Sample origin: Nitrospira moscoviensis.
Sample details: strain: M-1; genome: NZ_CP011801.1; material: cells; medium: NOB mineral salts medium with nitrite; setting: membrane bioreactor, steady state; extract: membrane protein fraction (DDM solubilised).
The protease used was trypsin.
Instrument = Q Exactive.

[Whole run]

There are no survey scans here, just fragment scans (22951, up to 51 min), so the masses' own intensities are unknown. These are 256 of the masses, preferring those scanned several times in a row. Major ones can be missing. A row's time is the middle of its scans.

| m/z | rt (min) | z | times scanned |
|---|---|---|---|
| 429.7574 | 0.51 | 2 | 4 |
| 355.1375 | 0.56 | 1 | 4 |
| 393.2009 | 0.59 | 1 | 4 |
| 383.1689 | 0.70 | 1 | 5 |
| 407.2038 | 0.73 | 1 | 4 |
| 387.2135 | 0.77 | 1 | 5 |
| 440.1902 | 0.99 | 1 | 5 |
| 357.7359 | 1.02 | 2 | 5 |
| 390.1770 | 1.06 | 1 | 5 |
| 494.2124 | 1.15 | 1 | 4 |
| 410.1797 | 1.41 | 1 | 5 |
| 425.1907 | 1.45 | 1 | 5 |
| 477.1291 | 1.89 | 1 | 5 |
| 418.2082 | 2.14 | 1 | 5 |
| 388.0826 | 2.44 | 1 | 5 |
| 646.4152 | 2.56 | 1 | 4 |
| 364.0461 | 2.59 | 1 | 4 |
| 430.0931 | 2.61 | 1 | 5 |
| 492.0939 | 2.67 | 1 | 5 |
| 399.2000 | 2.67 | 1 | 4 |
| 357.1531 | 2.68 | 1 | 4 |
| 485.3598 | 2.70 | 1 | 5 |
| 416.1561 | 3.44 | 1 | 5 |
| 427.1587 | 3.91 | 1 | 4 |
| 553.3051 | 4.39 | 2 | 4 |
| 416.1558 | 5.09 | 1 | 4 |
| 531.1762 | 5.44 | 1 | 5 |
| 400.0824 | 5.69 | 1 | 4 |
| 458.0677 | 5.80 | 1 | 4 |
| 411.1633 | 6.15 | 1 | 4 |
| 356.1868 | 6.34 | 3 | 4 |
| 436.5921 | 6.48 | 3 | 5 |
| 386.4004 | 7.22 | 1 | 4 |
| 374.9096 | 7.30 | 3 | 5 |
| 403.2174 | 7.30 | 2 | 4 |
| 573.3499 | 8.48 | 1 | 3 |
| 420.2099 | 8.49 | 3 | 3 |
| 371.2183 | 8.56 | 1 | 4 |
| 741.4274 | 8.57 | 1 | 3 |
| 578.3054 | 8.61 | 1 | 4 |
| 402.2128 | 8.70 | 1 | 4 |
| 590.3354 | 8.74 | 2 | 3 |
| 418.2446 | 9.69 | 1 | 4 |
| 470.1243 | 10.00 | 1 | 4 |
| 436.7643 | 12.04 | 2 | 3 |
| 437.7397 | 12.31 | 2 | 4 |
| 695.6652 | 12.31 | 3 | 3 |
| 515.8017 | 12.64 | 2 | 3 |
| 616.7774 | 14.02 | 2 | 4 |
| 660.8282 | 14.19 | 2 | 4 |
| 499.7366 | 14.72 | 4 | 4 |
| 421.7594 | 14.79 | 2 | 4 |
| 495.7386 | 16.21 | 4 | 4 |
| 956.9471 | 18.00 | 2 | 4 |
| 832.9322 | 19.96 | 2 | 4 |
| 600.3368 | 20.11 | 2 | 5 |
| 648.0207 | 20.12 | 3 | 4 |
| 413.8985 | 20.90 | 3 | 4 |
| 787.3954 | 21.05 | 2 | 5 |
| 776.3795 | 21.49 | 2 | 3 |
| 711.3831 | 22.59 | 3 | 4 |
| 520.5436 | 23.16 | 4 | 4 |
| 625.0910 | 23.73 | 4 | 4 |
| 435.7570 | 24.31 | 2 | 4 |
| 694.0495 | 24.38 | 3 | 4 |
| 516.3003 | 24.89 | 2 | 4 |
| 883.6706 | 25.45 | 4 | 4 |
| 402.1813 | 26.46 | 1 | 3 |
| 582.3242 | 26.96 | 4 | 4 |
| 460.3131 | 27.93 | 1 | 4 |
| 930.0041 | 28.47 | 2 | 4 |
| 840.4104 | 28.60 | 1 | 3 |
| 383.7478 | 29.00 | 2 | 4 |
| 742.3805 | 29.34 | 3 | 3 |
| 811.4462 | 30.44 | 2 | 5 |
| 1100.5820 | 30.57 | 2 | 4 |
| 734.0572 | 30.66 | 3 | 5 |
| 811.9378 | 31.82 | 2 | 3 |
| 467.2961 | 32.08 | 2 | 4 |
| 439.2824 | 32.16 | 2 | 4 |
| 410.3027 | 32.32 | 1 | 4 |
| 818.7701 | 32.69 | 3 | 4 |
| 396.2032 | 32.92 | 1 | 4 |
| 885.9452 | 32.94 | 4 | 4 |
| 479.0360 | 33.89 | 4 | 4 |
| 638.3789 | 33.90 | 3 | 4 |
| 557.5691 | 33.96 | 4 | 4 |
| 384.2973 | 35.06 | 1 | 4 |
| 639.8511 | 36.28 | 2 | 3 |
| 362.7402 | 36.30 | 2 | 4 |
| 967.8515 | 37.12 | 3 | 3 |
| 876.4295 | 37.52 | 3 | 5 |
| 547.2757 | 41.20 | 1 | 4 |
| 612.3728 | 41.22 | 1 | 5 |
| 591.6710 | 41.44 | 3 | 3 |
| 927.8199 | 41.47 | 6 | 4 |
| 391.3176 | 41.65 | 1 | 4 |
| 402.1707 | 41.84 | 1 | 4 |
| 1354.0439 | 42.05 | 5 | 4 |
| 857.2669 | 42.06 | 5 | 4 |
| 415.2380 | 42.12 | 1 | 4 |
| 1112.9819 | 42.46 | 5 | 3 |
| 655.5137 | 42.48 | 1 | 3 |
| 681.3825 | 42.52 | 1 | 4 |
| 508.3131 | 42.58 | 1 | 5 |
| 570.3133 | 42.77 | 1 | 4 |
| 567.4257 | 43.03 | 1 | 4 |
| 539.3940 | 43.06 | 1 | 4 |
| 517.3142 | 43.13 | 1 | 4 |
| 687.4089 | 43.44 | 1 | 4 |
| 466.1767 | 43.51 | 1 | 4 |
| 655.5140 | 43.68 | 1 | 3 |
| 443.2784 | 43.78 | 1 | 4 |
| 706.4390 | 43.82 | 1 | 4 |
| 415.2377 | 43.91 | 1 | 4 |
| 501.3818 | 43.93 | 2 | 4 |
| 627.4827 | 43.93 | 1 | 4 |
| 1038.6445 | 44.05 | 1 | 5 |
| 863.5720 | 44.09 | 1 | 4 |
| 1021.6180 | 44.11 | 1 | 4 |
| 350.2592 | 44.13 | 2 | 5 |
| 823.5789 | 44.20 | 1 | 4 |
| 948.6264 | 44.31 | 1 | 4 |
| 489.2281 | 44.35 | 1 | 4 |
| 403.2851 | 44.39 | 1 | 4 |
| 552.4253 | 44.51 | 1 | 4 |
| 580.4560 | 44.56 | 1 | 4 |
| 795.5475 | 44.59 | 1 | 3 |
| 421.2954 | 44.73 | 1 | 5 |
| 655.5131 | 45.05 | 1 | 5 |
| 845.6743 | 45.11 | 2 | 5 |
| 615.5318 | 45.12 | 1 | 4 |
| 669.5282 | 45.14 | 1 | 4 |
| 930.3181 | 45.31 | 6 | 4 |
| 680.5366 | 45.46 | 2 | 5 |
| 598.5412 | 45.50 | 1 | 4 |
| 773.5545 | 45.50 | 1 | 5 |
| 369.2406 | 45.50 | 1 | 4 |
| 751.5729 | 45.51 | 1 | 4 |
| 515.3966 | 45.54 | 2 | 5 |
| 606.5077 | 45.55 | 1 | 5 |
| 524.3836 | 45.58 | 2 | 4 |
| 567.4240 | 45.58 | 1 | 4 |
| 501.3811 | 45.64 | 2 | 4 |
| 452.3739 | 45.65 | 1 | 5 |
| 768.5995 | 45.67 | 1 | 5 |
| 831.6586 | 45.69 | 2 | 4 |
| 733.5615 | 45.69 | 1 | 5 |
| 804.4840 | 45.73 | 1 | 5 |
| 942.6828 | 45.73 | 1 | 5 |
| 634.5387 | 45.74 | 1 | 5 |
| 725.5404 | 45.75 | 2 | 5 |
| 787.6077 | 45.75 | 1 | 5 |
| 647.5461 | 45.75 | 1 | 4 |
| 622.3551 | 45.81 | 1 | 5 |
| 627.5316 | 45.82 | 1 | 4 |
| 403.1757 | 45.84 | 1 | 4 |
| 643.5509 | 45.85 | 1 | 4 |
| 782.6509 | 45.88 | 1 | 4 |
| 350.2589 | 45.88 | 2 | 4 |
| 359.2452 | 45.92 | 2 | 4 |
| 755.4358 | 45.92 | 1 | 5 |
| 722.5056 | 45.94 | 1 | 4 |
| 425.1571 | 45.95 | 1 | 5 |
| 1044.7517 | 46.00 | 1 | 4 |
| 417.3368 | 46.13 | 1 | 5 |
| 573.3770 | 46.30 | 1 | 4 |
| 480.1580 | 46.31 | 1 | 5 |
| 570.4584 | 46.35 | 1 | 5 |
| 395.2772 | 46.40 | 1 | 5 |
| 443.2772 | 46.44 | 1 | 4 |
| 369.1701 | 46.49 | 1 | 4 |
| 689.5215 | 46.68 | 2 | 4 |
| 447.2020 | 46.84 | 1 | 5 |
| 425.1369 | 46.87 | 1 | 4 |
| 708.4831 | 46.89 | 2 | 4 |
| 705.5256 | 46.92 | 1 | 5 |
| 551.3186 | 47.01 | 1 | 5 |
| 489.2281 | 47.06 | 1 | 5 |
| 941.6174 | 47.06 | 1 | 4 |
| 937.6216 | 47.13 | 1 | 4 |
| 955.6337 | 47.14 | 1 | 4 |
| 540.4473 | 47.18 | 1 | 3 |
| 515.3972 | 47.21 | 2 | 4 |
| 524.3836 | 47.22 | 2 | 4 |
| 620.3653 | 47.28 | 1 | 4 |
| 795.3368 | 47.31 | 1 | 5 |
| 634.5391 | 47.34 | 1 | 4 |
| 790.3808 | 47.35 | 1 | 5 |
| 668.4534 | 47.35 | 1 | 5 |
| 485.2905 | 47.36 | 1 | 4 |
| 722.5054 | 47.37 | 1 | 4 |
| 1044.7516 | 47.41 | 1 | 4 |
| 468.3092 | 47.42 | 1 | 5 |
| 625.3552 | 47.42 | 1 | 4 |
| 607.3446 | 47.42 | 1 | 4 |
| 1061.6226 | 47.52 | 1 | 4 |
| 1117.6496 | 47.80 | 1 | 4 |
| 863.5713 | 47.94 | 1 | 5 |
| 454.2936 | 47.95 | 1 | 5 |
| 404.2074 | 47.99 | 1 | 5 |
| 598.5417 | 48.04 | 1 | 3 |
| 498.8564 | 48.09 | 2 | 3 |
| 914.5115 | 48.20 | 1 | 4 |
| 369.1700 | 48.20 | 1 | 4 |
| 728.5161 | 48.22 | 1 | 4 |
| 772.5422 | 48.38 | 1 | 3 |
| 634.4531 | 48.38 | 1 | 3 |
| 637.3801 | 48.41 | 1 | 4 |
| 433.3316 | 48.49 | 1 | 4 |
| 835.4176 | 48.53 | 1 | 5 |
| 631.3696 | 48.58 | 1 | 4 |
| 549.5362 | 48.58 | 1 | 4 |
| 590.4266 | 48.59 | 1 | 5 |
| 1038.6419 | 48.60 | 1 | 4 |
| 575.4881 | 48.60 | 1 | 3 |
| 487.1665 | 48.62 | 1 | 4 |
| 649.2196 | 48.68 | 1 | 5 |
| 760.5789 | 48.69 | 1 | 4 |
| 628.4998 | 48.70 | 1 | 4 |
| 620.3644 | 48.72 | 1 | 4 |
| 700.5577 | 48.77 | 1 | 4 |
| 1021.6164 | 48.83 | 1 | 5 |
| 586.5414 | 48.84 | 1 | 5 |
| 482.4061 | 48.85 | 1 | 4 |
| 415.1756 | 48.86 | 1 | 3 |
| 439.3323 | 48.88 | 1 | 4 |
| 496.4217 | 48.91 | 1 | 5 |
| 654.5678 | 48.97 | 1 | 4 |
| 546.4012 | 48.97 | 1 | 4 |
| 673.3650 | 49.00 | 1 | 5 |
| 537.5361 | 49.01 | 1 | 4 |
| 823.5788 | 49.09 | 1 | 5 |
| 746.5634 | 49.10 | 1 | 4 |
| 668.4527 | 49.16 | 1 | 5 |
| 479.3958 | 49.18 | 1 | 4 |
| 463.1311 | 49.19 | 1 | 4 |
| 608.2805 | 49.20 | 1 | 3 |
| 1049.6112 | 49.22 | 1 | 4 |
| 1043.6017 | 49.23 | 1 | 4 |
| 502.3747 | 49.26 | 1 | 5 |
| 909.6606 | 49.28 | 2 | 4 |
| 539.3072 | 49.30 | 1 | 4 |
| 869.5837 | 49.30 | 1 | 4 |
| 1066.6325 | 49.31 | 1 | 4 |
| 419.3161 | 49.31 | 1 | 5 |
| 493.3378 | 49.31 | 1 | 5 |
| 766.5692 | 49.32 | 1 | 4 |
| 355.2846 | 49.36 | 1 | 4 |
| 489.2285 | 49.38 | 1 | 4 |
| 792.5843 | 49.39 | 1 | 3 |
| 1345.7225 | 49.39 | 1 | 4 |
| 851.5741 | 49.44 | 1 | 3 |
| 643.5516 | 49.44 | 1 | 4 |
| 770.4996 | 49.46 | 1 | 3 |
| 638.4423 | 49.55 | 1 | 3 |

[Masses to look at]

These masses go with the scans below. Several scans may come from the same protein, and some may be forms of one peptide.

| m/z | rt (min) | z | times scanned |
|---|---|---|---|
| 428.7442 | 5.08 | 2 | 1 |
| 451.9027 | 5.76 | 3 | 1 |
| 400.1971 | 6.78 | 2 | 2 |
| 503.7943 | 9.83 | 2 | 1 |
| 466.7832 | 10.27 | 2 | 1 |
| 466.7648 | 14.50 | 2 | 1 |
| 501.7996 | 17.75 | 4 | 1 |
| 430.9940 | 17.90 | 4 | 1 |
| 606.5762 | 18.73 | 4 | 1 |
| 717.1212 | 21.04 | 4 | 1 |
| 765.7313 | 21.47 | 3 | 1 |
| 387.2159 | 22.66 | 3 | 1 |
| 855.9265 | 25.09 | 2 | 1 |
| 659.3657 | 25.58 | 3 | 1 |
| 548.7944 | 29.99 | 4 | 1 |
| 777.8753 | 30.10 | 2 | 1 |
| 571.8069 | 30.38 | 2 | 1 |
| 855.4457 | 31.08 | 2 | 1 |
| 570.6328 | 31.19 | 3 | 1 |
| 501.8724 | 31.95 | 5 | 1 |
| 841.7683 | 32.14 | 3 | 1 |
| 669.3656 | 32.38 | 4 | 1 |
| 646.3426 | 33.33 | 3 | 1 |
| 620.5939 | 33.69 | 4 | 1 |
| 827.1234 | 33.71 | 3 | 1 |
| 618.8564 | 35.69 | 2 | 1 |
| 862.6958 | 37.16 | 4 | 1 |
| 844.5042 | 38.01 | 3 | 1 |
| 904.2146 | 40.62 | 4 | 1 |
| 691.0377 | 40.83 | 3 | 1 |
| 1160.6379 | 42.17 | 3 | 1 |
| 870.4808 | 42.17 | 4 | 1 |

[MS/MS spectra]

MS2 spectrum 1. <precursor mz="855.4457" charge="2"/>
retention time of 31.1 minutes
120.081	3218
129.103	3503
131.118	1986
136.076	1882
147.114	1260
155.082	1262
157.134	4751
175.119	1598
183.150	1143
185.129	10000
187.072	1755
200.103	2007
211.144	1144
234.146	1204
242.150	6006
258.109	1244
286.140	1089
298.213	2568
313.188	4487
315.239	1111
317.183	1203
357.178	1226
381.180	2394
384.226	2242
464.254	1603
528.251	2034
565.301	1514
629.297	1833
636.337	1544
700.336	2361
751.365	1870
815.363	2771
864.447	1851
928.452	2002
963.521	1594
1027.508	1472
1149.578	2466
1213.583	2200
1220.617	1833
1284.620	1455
Peaks accounted for:
147.11,y1
234.15,y2
381.18,y3
528.25,y4
629.30,y5
700.34,y6
815.36,y7
928.45,y8
1027.51,y9
1213.58,y11
1284.62,y12
185.13,b2
298.21,b3
129.10,y1-H2O
317.18,y3-CH4SO
464.25,y4-CH4SO
565.30,y5-CH4SO
636.34,y6-CH4SO
751.37,y7-CH4SO
864.45,y8-CH4SO
963.52,y9-CH4SO
1149.58,y11-CH4SO
1220.62,y12-CH4SO
157.13,a2
187.07,internal GE
200.10,internal QA
242.15,internal LQ
258.11,internal AGE
286.14,internal GEV
313.19,internal ALQ
357.18,internal AGEV
384.23,internal ALQA
120.08,imm(F)
Best candidate: IALQAGEVIDATFM(+15.99)SK, probability 99%
Source protein: Isocitrate dehydrogenase [NADP] (idh, A0A0K2G8E9)

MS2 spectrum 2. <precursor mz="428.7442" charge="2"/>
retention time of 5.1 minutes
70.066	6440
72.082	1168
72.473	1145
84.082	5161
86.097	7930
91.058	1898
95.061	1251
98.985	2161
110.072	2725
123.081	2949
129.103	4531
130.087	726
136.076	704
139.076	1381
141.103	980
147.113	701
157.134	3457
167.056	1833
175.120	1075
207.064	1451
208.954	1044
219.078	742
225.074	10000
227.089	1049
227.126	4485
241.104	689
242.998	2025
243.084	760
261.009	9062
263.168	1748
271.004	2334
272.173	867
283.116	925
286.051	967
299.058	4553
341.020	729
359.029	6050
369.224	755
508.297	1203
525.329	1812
Peaks accounted for: none
Best candidate: none found

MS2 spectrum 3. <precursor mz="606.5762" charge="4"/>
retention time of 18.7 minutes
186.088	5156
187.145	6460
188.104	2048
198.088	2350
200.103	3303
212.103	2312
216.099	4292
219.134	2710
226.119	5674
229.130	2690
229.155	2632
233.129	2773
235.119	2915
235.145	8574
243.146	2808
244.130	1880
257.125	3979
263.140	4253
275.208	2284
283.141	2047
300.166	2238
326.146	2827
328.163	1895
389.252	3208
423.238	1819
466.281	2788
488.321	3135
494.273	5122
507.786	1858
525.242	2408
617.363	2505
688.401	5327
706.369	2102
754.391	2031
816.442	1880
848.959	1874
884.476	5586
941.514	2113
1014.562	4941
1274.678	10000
Peaks accounted for:
275.21,y2
389.25,y3
488.32,y4
617.36,y5
688.40,y6
1014.56,y9
507.79,y9++
1274.68,y11
706.37,y12++
848.96,y15++
884.48,y16++
200.10,b3
257.13,b4
328.16,b5
525.24,b7-H2O
229.13,a4
300.17,a5
186.09,internal AN
188.10,internal NT-CO
198.09,internal NT-H2O
216.10,internal NT
226.12,internal AAT-H2O
235.12,internal HP
243.15,internal NK
244.13,internal AAT
423.24,internal ATIH
Best candidate: AGAGANTIAATIHPYPTQAEVNKK, probability 99%
Source protein: Putative Mercuric reductase (NITMOv2_1011, A0A0K2G917)

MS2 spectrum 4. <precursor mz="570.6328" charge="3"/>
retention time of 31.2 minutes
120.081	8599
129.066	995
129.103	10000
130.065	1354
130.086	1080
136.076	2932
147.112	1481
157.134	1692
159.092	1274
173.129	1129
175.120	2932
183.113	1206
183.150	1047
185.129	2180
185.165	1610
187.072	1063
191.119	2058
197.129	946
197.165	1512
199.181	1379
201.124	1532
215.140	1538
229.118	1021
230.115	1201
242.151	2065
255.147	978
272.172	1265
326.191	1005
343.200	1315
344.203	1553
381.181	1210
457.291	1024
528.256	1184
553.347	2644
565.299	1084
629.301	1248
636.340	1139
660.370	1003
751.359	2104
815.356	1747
The same neutral mass as scan 1, in a different charge state and at about the same time. Recurring here: scan 1's b2, y1, y3, y4, y5 and y7.
Peaks accounted for:
147.11,y1
381.18,y3
528.26,y4
629.30,y5
815.36,y7
185.13,b2
129.10,y1-H2O
130.09,y1-NH3
565.30,y5-CH4SO
636.34,y6-CH4SO
157.13,a2
120.08,imm(F)
Best candidate: IALQAGEVIDATFM(+15.99)SK, probability 90%
Source protein: Isocitrate dehydrogenase [NADP] (idh, A0A0K2G8E9)

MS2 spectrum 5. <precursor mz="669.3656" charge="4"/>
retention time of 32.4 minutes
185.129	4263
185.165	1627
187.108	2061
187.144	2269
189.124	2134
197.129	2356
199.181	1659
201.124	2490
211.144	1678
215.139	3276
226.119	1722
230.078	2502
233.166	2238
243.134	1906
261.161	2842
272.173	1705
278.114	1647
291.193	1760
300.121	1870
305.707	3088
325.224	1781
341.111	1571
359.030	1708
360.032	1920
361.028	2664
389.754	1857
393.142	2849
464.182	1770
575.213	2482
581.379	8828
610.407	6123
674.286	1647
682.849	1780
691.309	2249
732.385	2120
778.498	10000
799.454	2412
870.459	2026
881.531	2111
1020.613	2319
Peaks accounted for:
581.38,y5
291.19,y5++
799.45,y7
682.85,b13++
732.39,b14++
Best candidate: SDKGITNLHVPSDVIIDASMPPVIR, probability 60%
Source protein: Isocitrate dehydrogenase [NADP] (idh, A0A0K2G8E9), if the peptide is right

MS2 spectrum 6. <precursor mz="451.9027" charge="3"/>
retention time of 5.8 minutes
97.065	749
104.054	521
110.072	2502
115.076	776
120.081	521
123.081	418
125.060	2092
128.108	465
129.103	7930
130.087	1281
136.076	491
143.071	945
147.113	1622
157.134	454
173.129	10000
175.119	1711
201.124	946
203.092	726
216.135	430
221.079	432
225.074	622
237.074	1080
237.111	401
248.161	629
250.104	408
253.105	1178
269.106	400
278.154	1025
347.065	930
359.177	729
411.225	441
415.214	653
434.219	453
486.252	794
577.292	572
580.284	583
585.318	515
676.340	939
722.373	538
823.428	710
Peaks accounted for:
147.11,y1
278.15,y2
415.21,y3
486.25,y4
585.32,y5
722.37,y6
823.43,y7
577.29,y10++
201.12,b2
129.10,y1-H2O
130.09,y1-NH3
173.13,a2
216.14,internal SK
269.11,internal HM
104.05,imm(M)
110.07,imm(H)
Best candidate: SLDSKTHVAHMK, probability 99%
Source protein: Isocitrate dehydrogenase [NADP] (idh, A0A0K2G8E9)

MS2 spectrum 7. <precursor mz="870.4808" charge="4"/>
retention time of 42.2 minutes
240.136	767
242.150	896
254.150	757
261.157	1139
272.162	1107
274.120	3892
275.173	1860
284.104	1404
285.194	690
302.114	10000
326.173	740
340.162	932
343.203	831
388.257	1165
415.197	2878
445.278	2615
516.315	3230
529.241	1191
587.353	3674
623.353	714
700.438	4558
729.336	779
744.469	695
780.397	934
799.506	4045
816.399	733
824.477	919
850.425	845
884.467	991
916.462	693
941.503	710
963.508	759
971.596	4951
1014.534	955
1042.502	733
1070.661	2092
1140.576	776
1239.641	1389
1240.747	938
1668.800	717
Peaks accounted for:
275.17,y3
388.26,y4
445.28,y5
516.32,y6
587.35,y7
700.44,y8
799.51,y9
971.60,y11
1070.66,y12
302.11,b2
415.20,b3
529.24,b4
284.10,b2-H2O
274.12,a2
242.15,internal IGA
254.15,internal VTA-H2O
272.16,internal VTA
340.16,internal NPQ
Best candidate: DWINPQPDGRYNIVVIGAGTAGLVTAVIAAGLGAK as its M+1 isotope, probability 85%
Source protein: Putative Mercuric reductase (NITMOv2_1011, A0A0K2G917)

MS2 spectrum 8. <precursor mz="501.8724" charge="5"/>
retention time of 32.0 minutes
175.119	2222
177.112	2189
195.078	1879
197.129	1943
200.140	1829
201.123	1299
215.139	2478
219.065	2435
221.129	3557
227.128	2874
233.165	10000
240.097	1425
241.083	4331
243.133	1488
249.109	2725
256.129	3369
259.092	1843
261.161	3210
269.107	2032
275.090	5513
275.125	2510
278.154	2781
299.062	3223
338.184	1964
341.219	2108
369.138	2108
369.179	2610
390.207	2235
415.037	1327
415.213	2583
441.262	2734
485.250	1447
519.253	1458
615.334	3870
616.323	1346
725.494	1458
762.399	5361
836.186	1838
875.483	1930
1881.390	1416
Peaks accounted for:
278.15,y2
415.21,y3
615.33,y5
762.40,y6
875.48,y7
261.16,b2
390.21,b3
233.17,a2
338.18,internal SLH
485.25,internal FSLH
Best candidate: FLEEQIEEAKKQGVLFSLHMK as its M+1 isotope, probability 90%
Source protein: Isocitrate dehydrogenase [NADP] (idh, A0A0K2G8E9)

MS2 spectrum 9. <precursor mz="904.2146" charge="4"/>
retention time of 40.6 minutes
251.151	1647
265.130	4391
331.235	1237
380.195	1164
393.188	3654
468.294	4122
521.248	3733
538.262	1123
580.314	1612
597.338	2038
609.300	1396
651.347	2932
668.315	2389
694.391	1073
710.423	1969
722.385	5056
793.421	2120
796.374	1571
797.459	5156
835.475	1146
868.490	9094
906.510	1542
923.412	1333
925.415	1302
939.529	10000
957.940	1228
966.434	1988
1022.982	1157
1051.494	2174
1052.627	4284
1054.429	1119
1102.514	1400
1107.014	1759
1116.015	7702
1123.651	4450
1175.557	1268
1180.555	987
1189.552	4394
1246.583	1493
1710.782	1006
Peaks accounted for:
331.24,y3
468.29,y4
597.34,y5
710.42,y6
797.46,y7
868.49,y8
939.53,y9
1123.65,y11
265.13,b2
393.19,b3
521.25,b4
668.32,b5
796.37,b6
925.42,b7
966.43,b15++
1022.98,b16++
1051.49,b17++
1116.02,b18++
1189.55,b19++
580.31,y5-NH3
1107.01,b18-H2O++
251.15,internal HL
380.20,internal LEH
Best candidate: (+27.99)-HVQQFQEEGYLRWDSLGEFLALAASLEHLAK, probability 85%
Source protein: Isocitrate dehydrogenase [NADP] (idh, A0A0K2G8E9)

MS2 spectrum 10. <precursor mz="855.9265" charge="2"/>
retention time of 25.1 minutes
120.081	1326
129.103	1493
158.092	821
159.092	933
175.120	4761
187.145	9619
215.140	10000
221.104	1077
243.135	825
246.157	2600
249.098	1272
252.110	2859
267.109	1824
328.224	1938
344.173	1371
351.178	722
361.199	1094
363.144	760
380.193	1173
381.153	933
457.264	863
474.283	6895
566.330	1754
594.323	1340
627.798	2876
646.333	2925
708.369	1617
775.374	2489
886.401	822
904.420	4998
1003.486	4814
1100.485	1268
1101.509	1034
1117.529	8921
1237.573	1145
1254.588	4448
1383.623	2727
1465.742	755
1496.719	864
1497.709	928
Peaks accounted for:
175.12,y1
361.20,y2
474.28,y3
646.33,y5
775.37,y6
904.42,y7
1003.49,y8
1117.53,y9
1254.59,y10
627.80,y10++
1383.62,y11
1496.72,y12
215.14,b2
328.22,b3
457.26,b4
594.32,b5
708.37,b6
1237.57,b11
158.09,y1-NH3
344.17,y2-NH3
886.40,y7-H2O
187.15,a2
566.33,a5
243.14,internal LE
249.10,internal EH-H2O
252.11,internal HN
267.11,internal EH
351.18,internal HNV
363.14,internal EHN-H2O
380.19,internal LEH
381.15,internal EHN
159.09,imm(W)
Best candidate: TLLEHNVEEGDIWR, probability 99%
Source protein: Isocitrate dehydrogenase [NADP] (idh, A0A0K2G8E9)

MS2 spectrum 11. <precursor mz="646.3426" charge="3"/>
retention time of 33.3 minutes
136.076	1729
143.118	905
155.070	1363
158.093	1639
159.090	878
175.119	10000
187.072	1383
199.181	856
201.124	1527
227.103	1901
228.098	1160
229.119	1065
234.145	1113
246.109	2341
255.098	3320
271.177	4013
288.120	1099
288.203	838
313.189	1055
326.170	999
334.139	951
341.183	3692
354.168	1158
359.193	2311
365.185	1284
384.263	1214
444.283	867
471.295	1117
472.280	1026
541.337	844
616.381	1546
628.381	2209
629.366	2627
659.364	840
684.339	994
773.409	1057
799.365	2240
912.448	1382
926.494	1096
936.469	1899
Peaks accounted for:
234.15,y2
365.19,y3
684.34,y6
799.37,y7
912.45,y8
541.34,b5
926.49,b9
227.10,b2-NH3
Best candidate: DKIALQAGEVIDATFMSK, probability 90%
Source protein: Isocitrate dehydrogenase [NADP] (idh, A0A0K2G8E9)

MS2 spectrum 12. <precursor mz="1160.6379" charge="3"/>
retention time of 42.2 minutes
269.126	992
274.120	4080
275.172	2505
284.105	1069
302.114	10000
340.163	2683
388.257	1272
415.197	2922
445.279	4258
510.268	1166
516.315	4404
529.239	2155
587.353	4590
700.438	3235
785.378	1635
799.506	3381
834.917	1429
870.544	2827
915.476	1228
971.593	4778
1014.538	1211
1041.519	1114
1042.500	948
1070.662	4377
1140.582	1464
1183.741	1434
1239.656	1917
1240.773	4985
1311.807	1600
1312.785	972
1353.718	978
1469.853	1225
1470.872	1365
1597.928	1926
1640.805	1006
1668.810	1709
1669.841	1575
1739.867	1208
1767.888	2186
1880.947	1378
Peaks accounted for:
275.17,y3
388.26,y4
445.28,y5
516.32,y6
587.35,y7
700.44,y8
799.51,y9
870.54,y10
971.59,y11
1070.66,y12
1183.74,y13
1240.77,y14
1311.81,y15
1597.93,y19
302.11,b2
415.20,b3
529.24,b4
785.38,b13++
1668.81,b14
834.92,b14++
1767.89,b15
284.11,b2-H2O
274.12,a2
340.16,internal NPQ
Best candidate: DWINPQPDGRYNIVVIGAGTAGLVTAVIAAGLGAK as its M+2 isotope, probability 99%
Source protein: Putative Mercuric reductase (NITMOv2_1011, A0A0K2G917)

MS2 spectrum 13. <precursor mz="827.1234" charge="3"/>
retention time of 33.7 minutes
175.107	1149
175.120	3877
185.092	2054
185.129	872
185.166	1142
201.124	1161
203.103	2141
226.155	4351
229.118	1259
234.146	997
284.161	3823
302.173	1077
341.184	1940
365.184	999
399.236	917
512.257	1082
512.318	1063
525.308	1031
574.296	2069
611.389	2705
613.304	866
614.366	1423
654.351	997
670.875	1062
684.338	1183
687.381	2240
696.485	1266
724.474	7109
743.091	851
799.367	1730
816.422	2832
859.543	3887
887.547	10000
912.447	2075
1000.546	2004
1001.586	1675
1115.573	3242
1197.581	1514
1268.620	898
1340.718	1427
Compared with scan 11, this peptide measures about 542.34 Da heavier. The peaks in common include that scan's y2, y3, y6, y7 and y8.
Peaks accounted for:
234.15,y2
365.18,y3
512.26,y4
613.30,y5
684.34,y6
799.37,y7
912.45,y8
1197.58,y11
1268.62,y12
203.10,b2
302.17,b3
185.09,b2-H2O
284.16,b3-H2O
175.11,a2
Best candidate: TTVLKDKIALQAGEVIDATFMSK, probability 99%
Source protein: Isocitrate dehydrogenase [NADP] (idh, A0A0K2G8E9)

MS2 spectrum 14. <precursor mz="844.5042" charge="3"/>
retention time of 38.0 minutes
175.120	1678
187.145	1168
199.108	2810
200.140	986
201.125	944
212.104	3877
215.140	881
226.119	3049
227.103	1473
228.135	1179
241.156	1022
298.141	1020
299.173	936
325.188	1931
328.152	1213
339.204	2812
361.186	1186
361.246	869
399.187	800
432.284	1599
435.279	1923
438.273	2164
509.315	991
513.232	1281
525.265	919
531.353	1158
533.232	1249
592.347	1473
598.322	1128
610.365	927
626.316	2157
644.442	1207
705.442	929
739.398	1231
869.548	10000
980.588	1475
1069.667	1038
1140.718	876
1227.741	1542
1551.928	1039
Peaks accounted for:
361.25,y3
432.28,y4
531.35,y5
644.44,y6
869.55,y8
435.28,y8++
1069.67,y10
1140.72,y11
1227.74,y12
1551.93,y15
199.11,b2
328.15,b3
399.19,b4
513.23,b5
626.32,b6
739.40,b7
980.59,b9
598.32,a6
187.15,internal TI-CO
200.14,internal NI-CO
201.13,internal IS
212.10,internal PN
215.14,internal TI
226.12,internal PQ
227.10,internal PE
228.14,internal NI
298.14,internal PEA
299.17,internal ANI
325.19,internal LPN
339.20,internal IPQ
438.27,internal LPNI
Best candidate: TPEANIIKLPNISASIPQLVATIK, probability 99%
Source protein: Isocitrate dehydrogenase [NADP] (idh, A0A0K2G8E9)

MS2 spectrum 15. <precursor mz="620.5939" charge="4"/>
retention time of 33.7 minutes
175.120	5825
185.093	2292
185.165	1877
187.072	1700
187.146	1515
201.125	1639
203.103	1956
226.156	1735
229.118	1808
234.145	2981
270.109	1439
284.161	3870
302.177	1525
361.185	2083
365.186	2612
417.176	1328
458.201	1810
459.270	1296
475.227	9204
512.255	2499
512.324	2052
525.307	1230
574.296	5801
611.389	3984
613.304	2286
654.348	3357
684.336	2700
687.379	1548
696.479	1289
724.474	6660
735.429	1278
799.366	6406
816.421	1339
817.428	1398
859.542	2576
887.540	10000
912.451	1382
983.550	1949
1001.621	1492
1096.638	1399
The same neutral mass as scan 13, at another charge and at about the same time. Shared peaks include scan 13's b2, y2, y3, y4, y5, y6, y7 and y8.
Peaks accounted for:
234.15,y2
365.19,y3
512.26,y4
613.30,y5
684.34,y6
799.37,y7
912.45,y8
203.10,b2
185.09,b2-H2O
284.16,b3-H2O
Best candidate: TTVLKDKIALQAGEVIDATFMSK, probability 90%
Source protein: Isocitrate dehydrogenase [NADP] (idh, A0A0K2G8E9)

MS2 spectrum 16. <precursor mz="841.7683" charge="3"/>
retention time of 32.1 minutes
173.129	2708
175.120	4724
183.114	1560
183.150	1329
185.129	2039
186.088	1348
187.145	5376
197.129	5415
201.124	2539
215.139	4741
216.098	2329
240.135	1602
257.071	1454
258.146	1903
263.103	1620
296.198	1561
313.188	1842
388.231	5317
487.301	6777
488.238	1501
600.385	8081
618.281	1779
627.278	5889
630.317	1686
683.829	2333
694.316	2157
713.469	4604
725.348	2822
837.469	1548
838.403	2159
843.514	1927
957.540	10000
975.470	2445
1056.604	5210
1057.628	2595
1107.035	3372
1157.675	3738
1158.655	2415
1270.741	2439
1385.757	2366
Peaks accounted for:
175.12,y1
388.23,y4
487.30,y5
600.39,y6
713.47,y7
957.54,y9
1056.60,y10
1270.74,y12
1385.76,y13
215.14,b2
838.40,b8
975.47,b9
488.24,b9++
627.28,b11++
683.83,b12++
197.13,b2-H2O
296.20,b3-H2O
618.28,b11-H2O++
725.35,b13-H2O++
187.15,a2
173.13,internal TV-CO
183.11,internal TV-H2O
186.09,internal GQ
201.12,internal TV
313.19,internal VGVG
Best candidate: LTVDSHGQHYDLTVDEILVGVGR, probability 99%
Source protein: Putative Mercuric reductase (NITMOv2_1011, A0A0K2G917)

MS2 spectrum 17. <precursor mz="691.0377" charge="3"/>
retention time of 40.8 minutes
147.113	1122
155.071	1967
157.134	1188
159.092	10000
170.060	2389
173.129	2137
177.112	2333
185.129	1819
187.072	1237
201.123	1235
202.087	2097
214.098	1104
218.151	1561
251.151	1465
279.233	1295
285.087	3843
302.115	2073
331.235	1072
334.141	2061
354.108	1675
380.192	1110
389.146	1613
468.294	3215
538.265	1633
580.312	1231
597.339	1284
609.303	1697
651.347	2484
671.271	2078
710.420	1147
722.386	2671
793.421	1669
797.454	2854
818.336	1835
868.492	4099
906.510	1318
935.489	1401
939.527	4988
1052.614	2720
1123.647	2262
Relative to scan 9, the neutral mass is about 1542.74 Da lighter. Shared peaks include scan 9's y3, y4, y5, y6, y7, y8, y9 and y11.
Peaks accounted for:
147.11,y1
218.15,y2
331.24,y3
468.29,y4
597.34,y5
710.42,y6
797.45,y7
868.49,y8
939.53,y9
1052.61,y10
1123.65,y11
302.12,b2
389.15,b3
201.12,y2-NH3
580.31,y5-NH3
157.13,internal LA-CO
185.13,internal LA
187.07,internal GE
251.15,internal HL
334.14,internal GEF
380.19,internal LEH
159.09,imm(W)
Best candidate: WDSLGEFLALAASLEHLAK, probability 99%
Source protein: Isocitrate dehydrogenase [NADP] (idh, A0A0K2G8E9)

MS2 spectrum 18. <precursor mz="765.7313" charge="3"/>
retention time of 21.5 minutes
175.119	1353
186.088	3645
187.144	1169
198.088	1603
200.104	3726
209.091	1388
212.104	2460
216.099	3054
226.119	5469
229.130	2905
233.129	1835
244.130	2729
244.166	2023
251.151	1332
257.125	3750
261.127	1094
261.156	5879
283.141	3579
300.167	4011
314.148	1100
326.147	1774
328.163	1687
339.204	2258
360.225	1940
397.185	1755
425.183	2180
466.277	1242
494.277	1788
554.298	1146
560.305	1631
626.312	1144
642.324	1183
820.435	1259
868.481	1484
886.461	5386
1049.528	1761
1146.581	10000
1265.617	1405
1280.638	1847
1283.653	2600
Against scan 3, this peptide measures about 128.10 Da lighter. The peaks in common include that scan's b3, b4 and b5. Shifted by that mass: that scan's y3 to 261.16 (y2 here), y4 to 360.23 (y3 here), y6 to 560.31 (y5 here), y9 to 886.46 (y8 here), y11 to 1146.58 (y10 here).
Peaks accounted for:
261.16,y2
360.23,y3
560.31,y5
886.46,y8
1049.53,y9
1146.58,y10
642.32,y11++
820.44,y15++
200.10,b3
257.13,b4
328.16,b5
244.13,y2-NH3
425.18,b6-NH3
229.13,a4
300.17,a5
186.09,internal AN
198.09,internal NT-H2O
216.10,internal NT
251.15,internal IH
314.15,internal AGAN
626.31,internal PTQAEV
Best candidate: AGAGANTIAATIHPYPTQAEVNK, probability 99%
Source protein: Putative Mercuric reductase (NITMOv2_1011, A0A0K2G917)

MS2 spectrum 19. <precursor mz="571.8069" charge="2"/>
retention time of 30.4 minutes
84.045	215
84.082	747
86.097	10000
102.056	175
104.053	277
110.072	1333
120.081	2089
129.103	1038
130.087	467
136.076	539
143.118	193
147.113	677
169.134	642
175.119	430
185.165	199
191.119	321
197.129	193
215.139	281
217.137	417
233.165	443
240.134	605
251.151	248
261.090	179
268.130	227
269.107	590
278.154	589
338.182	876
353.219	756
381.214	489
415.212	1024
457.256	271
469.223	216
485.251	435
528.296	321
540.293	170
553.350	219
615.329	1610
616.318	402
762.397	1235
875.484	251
Peaks accounted for:
147.11,y1
278.15,y2
415.21,y3
528.30,y4
615.33,y5
762.40,y6
875.48,y7
268.13,b3
381.21,b4
129.10,y1-H2O
130.09,y1-NH3
84.05,a1
240.13,a3
353.22,a4
251.15,internal LH
269.11,internal HM
338.18,internal SLH
469.22,internal SLHM
485.25,internal FSLH
84.08,imm(K-NH3)
86.10,imm(L/I)
104.05,imm(M)
110.07,imm(H)
120.08,imm(F)
Best candidate: (-17.03)-QGVLFSLHMK, probability 99%
Source protein: Isocitrate dehydrogenase [NADP] (idh, A0A0K2G8E9)

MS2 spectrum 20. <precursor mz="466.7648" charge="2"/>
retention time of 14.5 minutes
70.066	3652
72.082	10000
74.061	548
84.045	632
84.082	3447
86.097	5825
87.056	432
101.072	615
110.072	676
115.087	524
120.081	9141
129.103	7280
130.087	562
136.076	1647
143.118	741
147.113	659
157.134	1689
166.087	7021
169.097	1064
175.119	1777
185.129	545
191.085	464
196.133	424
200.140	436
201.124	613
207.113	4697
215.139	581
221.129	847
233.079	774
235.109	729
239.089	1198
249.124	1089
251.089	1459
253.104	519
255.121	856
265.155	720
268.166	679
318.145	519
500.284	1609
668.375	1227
Peaks accounted for:
166.09,y1
265.16,y2
200.14,b2
500.28,b6
668.38,b8
169.10,internal AP
268.17,internal PAV
70.07,imm(P)
72.08,imm(V)
74.06,imm(T)
84.08,imm(K-NH3)
120.08,imm(F)
Best candidate: AKATGAPAVF, probability 65%
Source protein: Isocitrate dehydrogenase [NADP] (idh, A0A0K2G8E9), if the peptide is right

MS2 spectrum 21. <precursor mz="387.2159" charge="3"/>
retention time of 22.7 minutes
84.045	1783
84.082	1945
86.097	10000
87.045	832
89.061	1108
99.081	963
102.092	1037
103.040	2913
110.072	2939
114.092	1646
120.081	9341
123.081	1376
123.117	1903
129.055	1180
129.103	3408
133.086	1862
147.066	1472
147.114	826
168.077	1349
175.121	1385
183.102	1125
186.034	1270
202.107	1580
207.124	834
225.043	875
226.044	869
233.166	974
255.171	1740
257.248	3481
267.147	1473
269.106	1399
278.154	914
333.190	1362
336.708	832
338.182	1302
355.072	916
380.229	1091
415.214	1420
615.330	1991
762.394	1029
Compared with scan 19, the neutral mass is about 17.03 Da heavier. The peaks in common include scan 19's y1, y2, y3, y5 and y6.
Peaks accounted for:
147.11,y1
278.15,y2
415.21,y3
615.33,y5
762.39,y6
129.10,y1-H2O
168.08,b2-H2O
267.15,b3-H2O
380.23,b4-H2O
269.11,internal HM
338.18,internal SLH
84.05,imm(Q-NH3)
84.08,imm(K-NH3)
86.10,imm(L/I)
110.07,imm(H)
120.08,imm(F)
Best candidate: QGVLFSLHMK, probability 99%
Source protein: Isocitrate dehydrogenase [NADP] (idh, A0A0K2G8E9)

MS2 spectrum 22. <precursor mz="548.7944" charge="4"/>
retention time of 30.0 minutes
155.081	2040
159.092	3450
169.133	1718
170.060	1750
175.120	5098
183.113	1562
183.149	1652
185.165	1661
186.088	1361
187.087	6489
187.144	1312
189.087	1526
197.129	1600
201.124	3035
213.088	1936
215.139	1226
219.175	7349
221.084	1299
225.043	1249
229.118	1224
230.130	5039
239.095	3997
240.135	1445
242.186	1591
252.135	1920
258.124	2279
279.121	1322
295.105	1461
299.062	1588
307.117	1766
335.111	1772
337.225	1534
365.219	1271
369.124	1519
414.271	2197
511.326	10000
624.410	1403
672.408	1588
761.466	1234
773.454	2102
Peaks accounted for:
414.27,y4
511.33,y5
624.41,y6
761.47,y7
258.12,b2
242.19,y2-H2O
230.13,a2
252.14,internal PPG
365.22,internal IPPG
159.09,imm(W)
Best candidate: AWADLKQADEFGVHIPPGIK, probability 90%
Source protein: Putative Mercuric reductase (NITMOv2_1011, A0A0K2G917)

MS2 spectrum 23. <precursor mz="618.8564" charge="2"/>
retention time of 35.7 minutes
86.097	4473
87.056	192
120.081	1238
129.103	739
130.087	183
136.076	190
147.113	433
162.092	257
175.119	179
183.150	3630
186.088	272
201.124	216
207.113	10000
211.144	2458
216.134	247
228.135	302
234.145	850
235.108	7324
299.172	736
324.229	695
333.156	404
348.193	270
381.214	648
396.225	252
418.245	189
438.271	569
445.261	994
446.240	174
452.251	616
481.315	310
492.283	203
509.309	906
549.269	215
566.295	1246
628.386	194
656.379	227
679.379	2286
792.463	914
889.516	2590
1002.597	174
Peaks accounted for:
147.11,y1
234.15,y2
381.21,y3
452.25,y4
566.30,y5
679.38,y6
792.46,y7
889.52,y8
445.26,y8++
1002.60,y9
235.11,b2
348.19,b3
129.10,y1-H2O
130.09,y1-NH3
216.13,y2-H2O
549.27,y5-NH3
207.11,a2
183.15,internal LP-CO
186.09,internal NA
211.14,internal LP
228.14,internal IN
299.17,internal INA
324.23,internal LPI
333.16,internal NAF
438.27,internal PIIN
446.24,internal INAF
509.31,internal PIINA
656.38,internal PIINAF
86.10,imm(L/I)
87.06,imm(N)
120.08,imm(F)
Best candidate: SFLPIINAFSK, probability 99%
Source protein: Isocitrate dehydrogenase [NADP] (idh, A0A0K2G8E9)

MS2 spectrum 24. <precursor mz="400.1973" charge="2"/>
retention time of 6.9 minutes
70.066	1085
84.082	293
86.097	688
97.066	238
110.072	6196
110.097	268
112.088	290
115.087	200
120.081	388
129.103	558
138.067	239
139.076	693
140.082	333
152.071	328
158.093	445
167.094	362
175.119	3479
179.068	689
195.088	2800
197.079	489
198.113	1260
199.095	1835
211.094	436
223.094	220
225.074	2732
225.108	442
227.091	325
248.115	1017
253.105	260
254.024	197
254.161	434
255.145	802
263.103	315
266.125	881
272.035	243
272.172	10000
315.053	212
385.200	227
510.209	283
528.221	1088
Peaks accounted for:
175.12,y1
272.17,y2
195.09,b2
266.13,b3
528.22,b5
158.09,y1-NH3
254.16,y2-H2O
255.15,y2-NH3
248.12,b3-H2O
510.21,b5-H2O
167.09,a2
263.10,internal FD
70.07,imm(P)
110.07,imm(H)
112.09,imm(R-NH3)
120.08,imm(F)
Best candidate: HGAFDPR, probability 95%
Source protein: Isocitrate dehydrogenase [NADP] (idh, A0A0K2G8E9)

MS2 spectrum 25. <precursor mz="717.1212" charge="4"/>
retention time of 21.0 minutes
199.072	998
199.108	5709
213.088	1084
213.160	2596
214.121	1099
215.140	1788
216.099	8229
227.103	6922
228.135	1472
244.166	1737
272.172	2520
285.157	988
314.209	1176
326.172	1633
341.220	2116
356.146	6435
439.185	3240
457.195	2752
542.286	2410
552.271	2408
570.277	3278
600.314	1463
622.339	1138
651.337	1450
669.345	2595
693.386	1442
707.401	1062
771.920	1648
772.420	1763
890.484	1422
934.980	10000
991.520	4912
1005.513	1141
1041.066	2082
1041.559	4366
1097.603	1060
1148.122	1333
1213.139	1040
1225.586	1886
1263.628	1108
Peaks accounted for:
272.17,y2
622.34,y5
693.39,y6
707.40,y12++
771.92,y13++
934.98,y16++
991.52,y17++
1041.07,y18++
1097.60,y19++
1148.12,y20++
216.10,b2
199.07,b2-NH3
285.16,a3
314.21,internal TLV
356.15,internal PEE
457.20,internal PEET
570.28,internal PEETL
669.35,internal PEETLV
772.42,y13++ isotope
1041.56,y18++ isotope
Best candidate: SQPEETLVLPNDEHNRTLVANVHPR, probability 90%
Source protein: Putative Mercuric reductase (NITMOv2_1011, A0A0K2G917)

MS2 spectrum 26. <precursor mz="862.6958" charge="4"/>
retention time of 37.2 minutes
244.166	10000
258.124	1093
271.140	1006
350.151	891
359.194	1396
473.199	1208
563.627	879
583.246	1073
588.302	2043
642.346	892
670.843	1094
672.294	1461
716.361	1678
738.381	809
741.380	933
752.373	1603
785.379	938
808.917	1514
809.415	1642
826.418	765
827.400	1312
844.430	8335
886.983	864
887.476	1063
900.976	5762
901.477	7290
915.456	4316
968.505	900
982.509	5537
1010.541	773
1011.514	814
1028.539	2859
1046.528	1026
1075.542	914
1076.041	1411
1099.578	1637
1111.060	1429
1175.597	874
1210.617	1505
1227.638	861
Peaks accounted for:
244.17,y2
359.19,y3
588.30,y5
716.36,y6
915.46,y8
1028.54,y9
1099.58,y10
1227.64,y11
642.35,b6
670.84,b12++
752.37,b13++
808.92,b14++
900.98,b16++
982.51,b17++
1075.54,b18++
1111.06,b19++
1210.62,b21++
827.40,y7-NH3
1011.51,y9-NH3
738.38,b7-H2O
1175.60,b11-H2O
258.12,internal WA
271.14,internal AQA
350.15,internal YW
473.20,internal QTQD
809.42,b14++ isotope
901.48,b16++ isotope
1076.04,b18++ isotope
Best candidate: KVGEIDNRGSHFYLALYWAQALAQQTQDPK, probability 99%
Source protein: Isocitrate dehydrogenase [NADP] (idh, A0A0K2G8E9)

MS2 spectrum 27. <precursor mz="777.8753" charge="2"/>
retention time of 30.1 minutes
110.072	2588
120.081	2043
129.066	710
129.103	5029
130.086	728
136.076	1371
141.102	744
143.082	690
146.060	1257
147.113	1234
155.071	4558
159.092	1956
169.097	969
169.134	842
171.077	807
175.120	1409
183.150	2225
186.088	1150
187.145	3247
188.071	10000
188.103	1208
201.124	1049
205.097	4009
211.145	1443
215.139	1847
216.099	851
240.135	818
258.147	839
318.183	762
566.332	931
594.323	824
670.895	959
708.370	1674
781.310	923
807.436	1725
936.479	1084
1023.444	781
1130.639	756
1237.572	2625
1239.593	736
Relative to scan 10, the neutral mass is about 156.10 Da lighter. Shared peaks include that scan's b2, b5, b6 and b11. Moved by the same mass: scan 10's y2 to 205.10 (y1 here), y3 to 318.18 (y2 here).
Peaks accounted for:
205.10,y1
318.18,y2
215.14,b2
594.32,b5
708.37,b6
807.44,b7
936.48,b8
1237.57,b11
187.15,a2
566.33,a5
110.07,imm(H)
159.09,imm(W)
Best candidate: TLLEHNVEEGDIW, probability 99%
Source protein: Isocitrate dehydrogenase [NADP] (idh, A0A0K2G8E9)

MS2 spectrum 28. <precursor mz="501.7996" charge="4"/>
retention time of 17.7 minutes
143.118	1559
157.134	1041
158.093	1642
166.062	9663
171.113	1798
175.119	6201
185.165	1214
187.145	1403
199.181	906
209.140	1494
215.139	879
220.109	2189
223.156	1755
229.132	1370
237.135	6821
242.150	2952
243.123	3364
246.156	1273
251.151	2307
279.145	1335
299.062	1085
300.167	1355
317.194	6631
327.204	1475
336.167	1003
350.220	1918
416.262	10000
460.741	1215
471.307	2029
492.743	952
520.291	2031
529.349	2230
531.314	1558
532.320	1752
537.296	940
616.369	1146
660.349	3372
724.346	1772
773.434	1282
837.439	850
Peaks accounted for:
175.12,y1
246.16,y2
317.19,y3
416.26,y4
529.35,y5
237.14,b2
350.22,b3
158.09,y1-NH3
229.13,y2-NH3
300.17,y3-NH3
209.14,a2
143.12,internal LG-CO
171.11,internal LG
187.15,internal TI-CO
215.14,internal TI
223.16,internal HI-CO
242.15,internal IQ
251.15,internal HI
Best candidate: VHIQKGNDKILGATIVAAR, probability 90%
Source protein: Putative Mercuric reductase (NITMOv2_1011, A0A0K2G917)

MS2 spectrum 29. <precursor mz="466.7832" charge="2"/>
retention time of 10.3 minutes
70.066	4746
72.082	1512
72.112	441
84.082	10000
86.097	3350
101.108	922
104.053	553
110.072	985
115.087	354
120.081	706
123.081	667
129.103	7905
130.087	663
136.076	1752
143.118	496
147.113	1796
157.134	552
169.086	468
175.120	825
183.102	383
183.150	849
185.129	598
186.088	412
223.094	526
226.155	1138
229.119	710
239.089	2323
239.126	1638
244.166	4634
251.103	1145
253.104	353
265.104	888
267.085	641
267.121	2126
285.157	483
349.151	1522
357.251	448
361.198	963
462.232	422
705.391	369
Peaks accounted for:
147.11,y1
244.17,y2
357.25,y3
705.39,y6
129.10,y1-H2O
130.09,y1-NH3
226.16,y2-H2O
101.11,a1
285.16,internal VNA
349.15,internal NAY
462.23,internal NAYL
70.07,imm(P)
72.08,imm(V)
84.08,imm(K-NH3)
86.10,imm(L/I)
136.08,imm(Y)
Best candidate: KVNAYLPK, probability 99%
Source protein: Isocitrate dehydrogenase [NADP] (idh, A0A0K2G8E9)

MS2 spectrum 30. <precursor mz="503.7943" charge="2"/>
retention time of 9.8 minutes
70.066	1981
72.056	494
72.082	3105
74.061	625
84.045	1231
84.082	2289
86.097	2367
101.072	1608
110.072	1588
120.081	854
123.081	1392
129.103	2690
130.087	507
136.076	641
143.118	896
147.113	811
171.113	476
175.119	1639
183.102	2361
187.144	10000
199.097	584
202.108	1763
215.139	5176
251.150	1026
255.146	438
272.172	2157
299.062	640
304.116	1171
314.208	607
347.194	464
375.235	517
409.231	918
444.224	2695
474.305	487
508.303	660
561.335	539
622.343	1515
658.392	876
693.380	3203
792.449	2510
Against scan 25, the neutral mass is about 1858.88 Da lighter. Recurring here: that scan's y2, y5 and y6.
Peaks accounted for:
175.12,y1
272.17,y2
409.23,y3
508.30,y4
622.34,y5
693.38,y6
347.19,y6++
792.45,y7
215.14,b2
314.21,b3
255.15,y2-NH3
74.06,a1
187.14,a2
143.12,internal VA-CO
171.11,internal VA
70.07,imm(P)
72.08,imm(V)
86.10,imm(L/I)
110.07,imm(H)
Best candidate: TLVANVHPR, probability 99%
Source protein: Putative Mercuric reductase (NITMOv2_1011, A0A0K2G917)

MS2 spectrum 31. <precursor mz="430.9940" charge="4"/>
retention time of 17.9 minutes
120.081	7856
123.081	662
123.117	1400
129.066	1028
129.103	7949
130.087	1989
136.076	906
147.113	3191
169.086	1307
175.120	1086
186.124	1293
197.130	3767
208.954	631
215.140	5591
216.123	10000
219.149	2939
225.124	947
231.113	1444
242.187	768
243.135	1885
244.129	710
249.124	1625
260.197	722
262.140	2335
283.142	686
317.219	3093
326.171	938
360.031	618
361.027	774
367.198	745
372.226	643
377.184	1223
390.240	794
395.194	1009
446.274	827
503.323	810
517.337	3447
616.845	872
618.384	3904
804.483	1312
Peaks accounted for:
147.11,y1
262.14,y2
390.24,y3
503.32,y4
804.48,y7
616.85,y12++
243.14,b2
129.10,y1-H2O
130.09,y1-NH3
244.13,y2-H2O
372.23,y3-H2O
225.12,b2-H2O
215.14,a2
120.08,imm(F)
Best candidate: IEFVGADGKTTVLKDK, probability 90%
Source protein: Isocitrate dehydrogenase [NADP] (idh, A0A0K2G8E9)

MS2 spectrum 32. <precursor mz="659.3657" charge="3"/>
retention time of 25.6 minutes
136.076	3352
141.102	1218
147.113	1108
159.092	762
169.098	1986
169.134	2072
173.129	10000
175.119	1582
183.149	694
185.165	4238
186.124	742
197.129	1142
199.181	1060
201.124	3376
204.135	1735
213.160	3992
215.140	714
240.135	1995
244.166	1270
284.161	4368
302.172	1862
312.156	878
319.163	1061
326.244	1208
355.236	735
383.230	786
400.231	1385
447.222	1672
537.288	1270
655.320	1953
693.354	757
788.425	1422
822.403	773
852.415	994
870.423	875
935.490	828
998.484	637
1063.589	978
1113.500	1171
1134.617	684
Peaks accounted for:
147.11,y1
204.14,y2
319.16,y3
447.22,y5
693.35,y7
822.40,y8
935.49,y9
1063.59,y10
1134.62,y11
788.43,y16++
201.12,b2
302.17,b3
186.12,y2-H2O
284.16,b3-H2O
383.23,b4-H2O
173.13,a2
141.10,internal PA-CO
169.10,internal PA
169.13,internal VP-CO
197.13,internal VP
215.14,internal LT
240.14,internal PAA
Best candidate: SLTVPAATTAKIEFVGADGK, probability 99%
Source protein: Isocitrate dehydrogenase [NADP] (idh, A0A0K2G8E9)

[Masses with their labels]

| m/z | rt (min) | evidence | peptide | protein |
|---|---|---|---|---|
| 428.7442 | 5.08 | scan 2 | no label | - |
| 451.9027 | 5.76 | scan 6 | SLDSKTHVAHMK | idh |
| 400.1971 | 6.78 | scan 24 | HGAFDPR | idh |
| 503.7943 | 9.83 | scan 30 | TLVANVHPR | Putative Mercuric reductase (A0A0K2G917) |
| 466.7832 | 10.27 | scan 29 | KVNAYLPK | idh |
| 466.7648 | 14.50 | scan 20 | AKATGAPAVF (uncertain) | idh, if the peptide is right |
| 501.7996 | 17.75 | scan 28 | VHIQKGNDKILGATIVAAR | Putative Mercuric reductase (A0A0K2G917) |
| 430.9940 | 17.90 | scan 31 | IEFVGADGKTTVLKDK | idh |
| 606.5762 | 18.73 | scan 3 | AGAGANTIAATIHPYPTQAEVNKK | Putative Mercuric reductase (A0A0K2G917) |
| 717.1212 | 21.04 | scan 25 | SQPEETLVLPNDEHNRTLVANVHPR | Putative Mercuric reductase (A0A0K2G917) |
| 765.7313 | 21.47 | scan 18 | AGAGANTIAATIHPYPTQAEVNK | Putative Mercuric reductase (A0A0K2G917) |
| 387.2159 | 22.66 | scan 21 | QGVLFSLHMK | idh |
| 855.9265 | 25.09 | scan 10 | TLLEHNVEEGDIWR | idh |
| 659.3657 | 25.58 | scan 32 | SLTVPAATTAKIEFVGADGK | idh |
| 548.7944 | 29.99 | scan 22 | AWADLKQADEFGVHIPPGIK | Putative Mercuric reductase (A0A0K2G917) |
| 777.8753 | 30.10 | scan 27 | TLLEHNVEEGDIW | idh |
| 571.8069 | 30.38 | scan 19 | (-17.03)-QGVLFSLHMK | idh |
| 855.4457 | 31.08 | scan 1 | IALQAGEVIDATFM(+15.99)SK | idh |
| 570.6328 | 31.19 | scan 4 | IALQAGEVIDATFM(+15.99)SK | idh |
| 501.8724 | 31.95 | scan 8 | FLEEQIEEAKKQGVLFSLHMK as its M+1 isotope | idh |
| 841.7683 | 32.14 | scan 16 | LTVDSHGQHYDLTVDEILVGVGR | Putative Mercuric reductase (A0A0K2G917) |
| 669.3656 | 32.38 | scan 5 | SDKGITNLHVPSDVIIDASMPPVIR (uncertain) | idh, if the peptide is right |
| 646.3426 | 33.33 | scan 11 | DKIALQAGEVIDATFMSK | idh |
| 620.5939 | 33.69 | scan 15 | TTVLKDKIALQAGEVIDATFMSK | idh |
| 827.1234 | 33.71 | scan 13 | TTVLKDKIALQAGEVIDATFMSK | idh |
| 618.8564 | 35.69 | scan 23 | SFLPIINAFSK | idh |
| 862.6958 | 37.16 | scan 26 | KVGEIDNRGSHFYLALYWAQALAQQTQDPK | idh |
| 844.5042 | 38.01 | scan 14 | TPEANIIKLPNISASIPQLVATIK | idh |
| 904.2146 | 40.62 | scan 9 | (+27.99)-HVQQFQEEGYLRWDSLGEFLALAASLEHLAK | idh |
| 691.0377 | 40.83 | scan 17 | WDSLGEFLALAASLEHLAK | idh |
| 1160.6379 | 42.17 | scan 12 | DWINPQPDGRYNIVVIGAGTAGLVTAVIAAGLGAK as its M+2 isotope | Putative Mercuric reductase (A0A0K2G917) |
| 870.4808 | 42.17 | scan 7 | DWINPQPDGRYNIVVIGAGTAGLVTAVIAAGLGAK as its M+1 isotope | Putative Mercuric reductase (A0A0K2G917) |

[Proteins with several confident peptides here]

- Scans 1, 4, 6, 8, 9, 10, 11, 13, 14, 15, 17, 19, 21, 23, 24, 26, 27, 29, 31 and 32: 17 peptides of Isocitrate dehydrogenase [NADP] (idh, A0A0K2G8E9). These scans cover residues 22-32, 76-99, 167-178, 188-230, 236-256, 397-403, 445-458, 502-509, 590-620 and 651-680 of its 743 residues. Scans 5 and 20 may belong here too.
- Scans 3, 7, 12, 16, 18, 22, 25, 28 and 30: 8 peptides of Putative Mercuric reductase (NITMOv2_1011, A0A0K2G917). These scans cover residues 2-61, 91-110, 282-304, 435-453 and 467-490 of its 517 residues.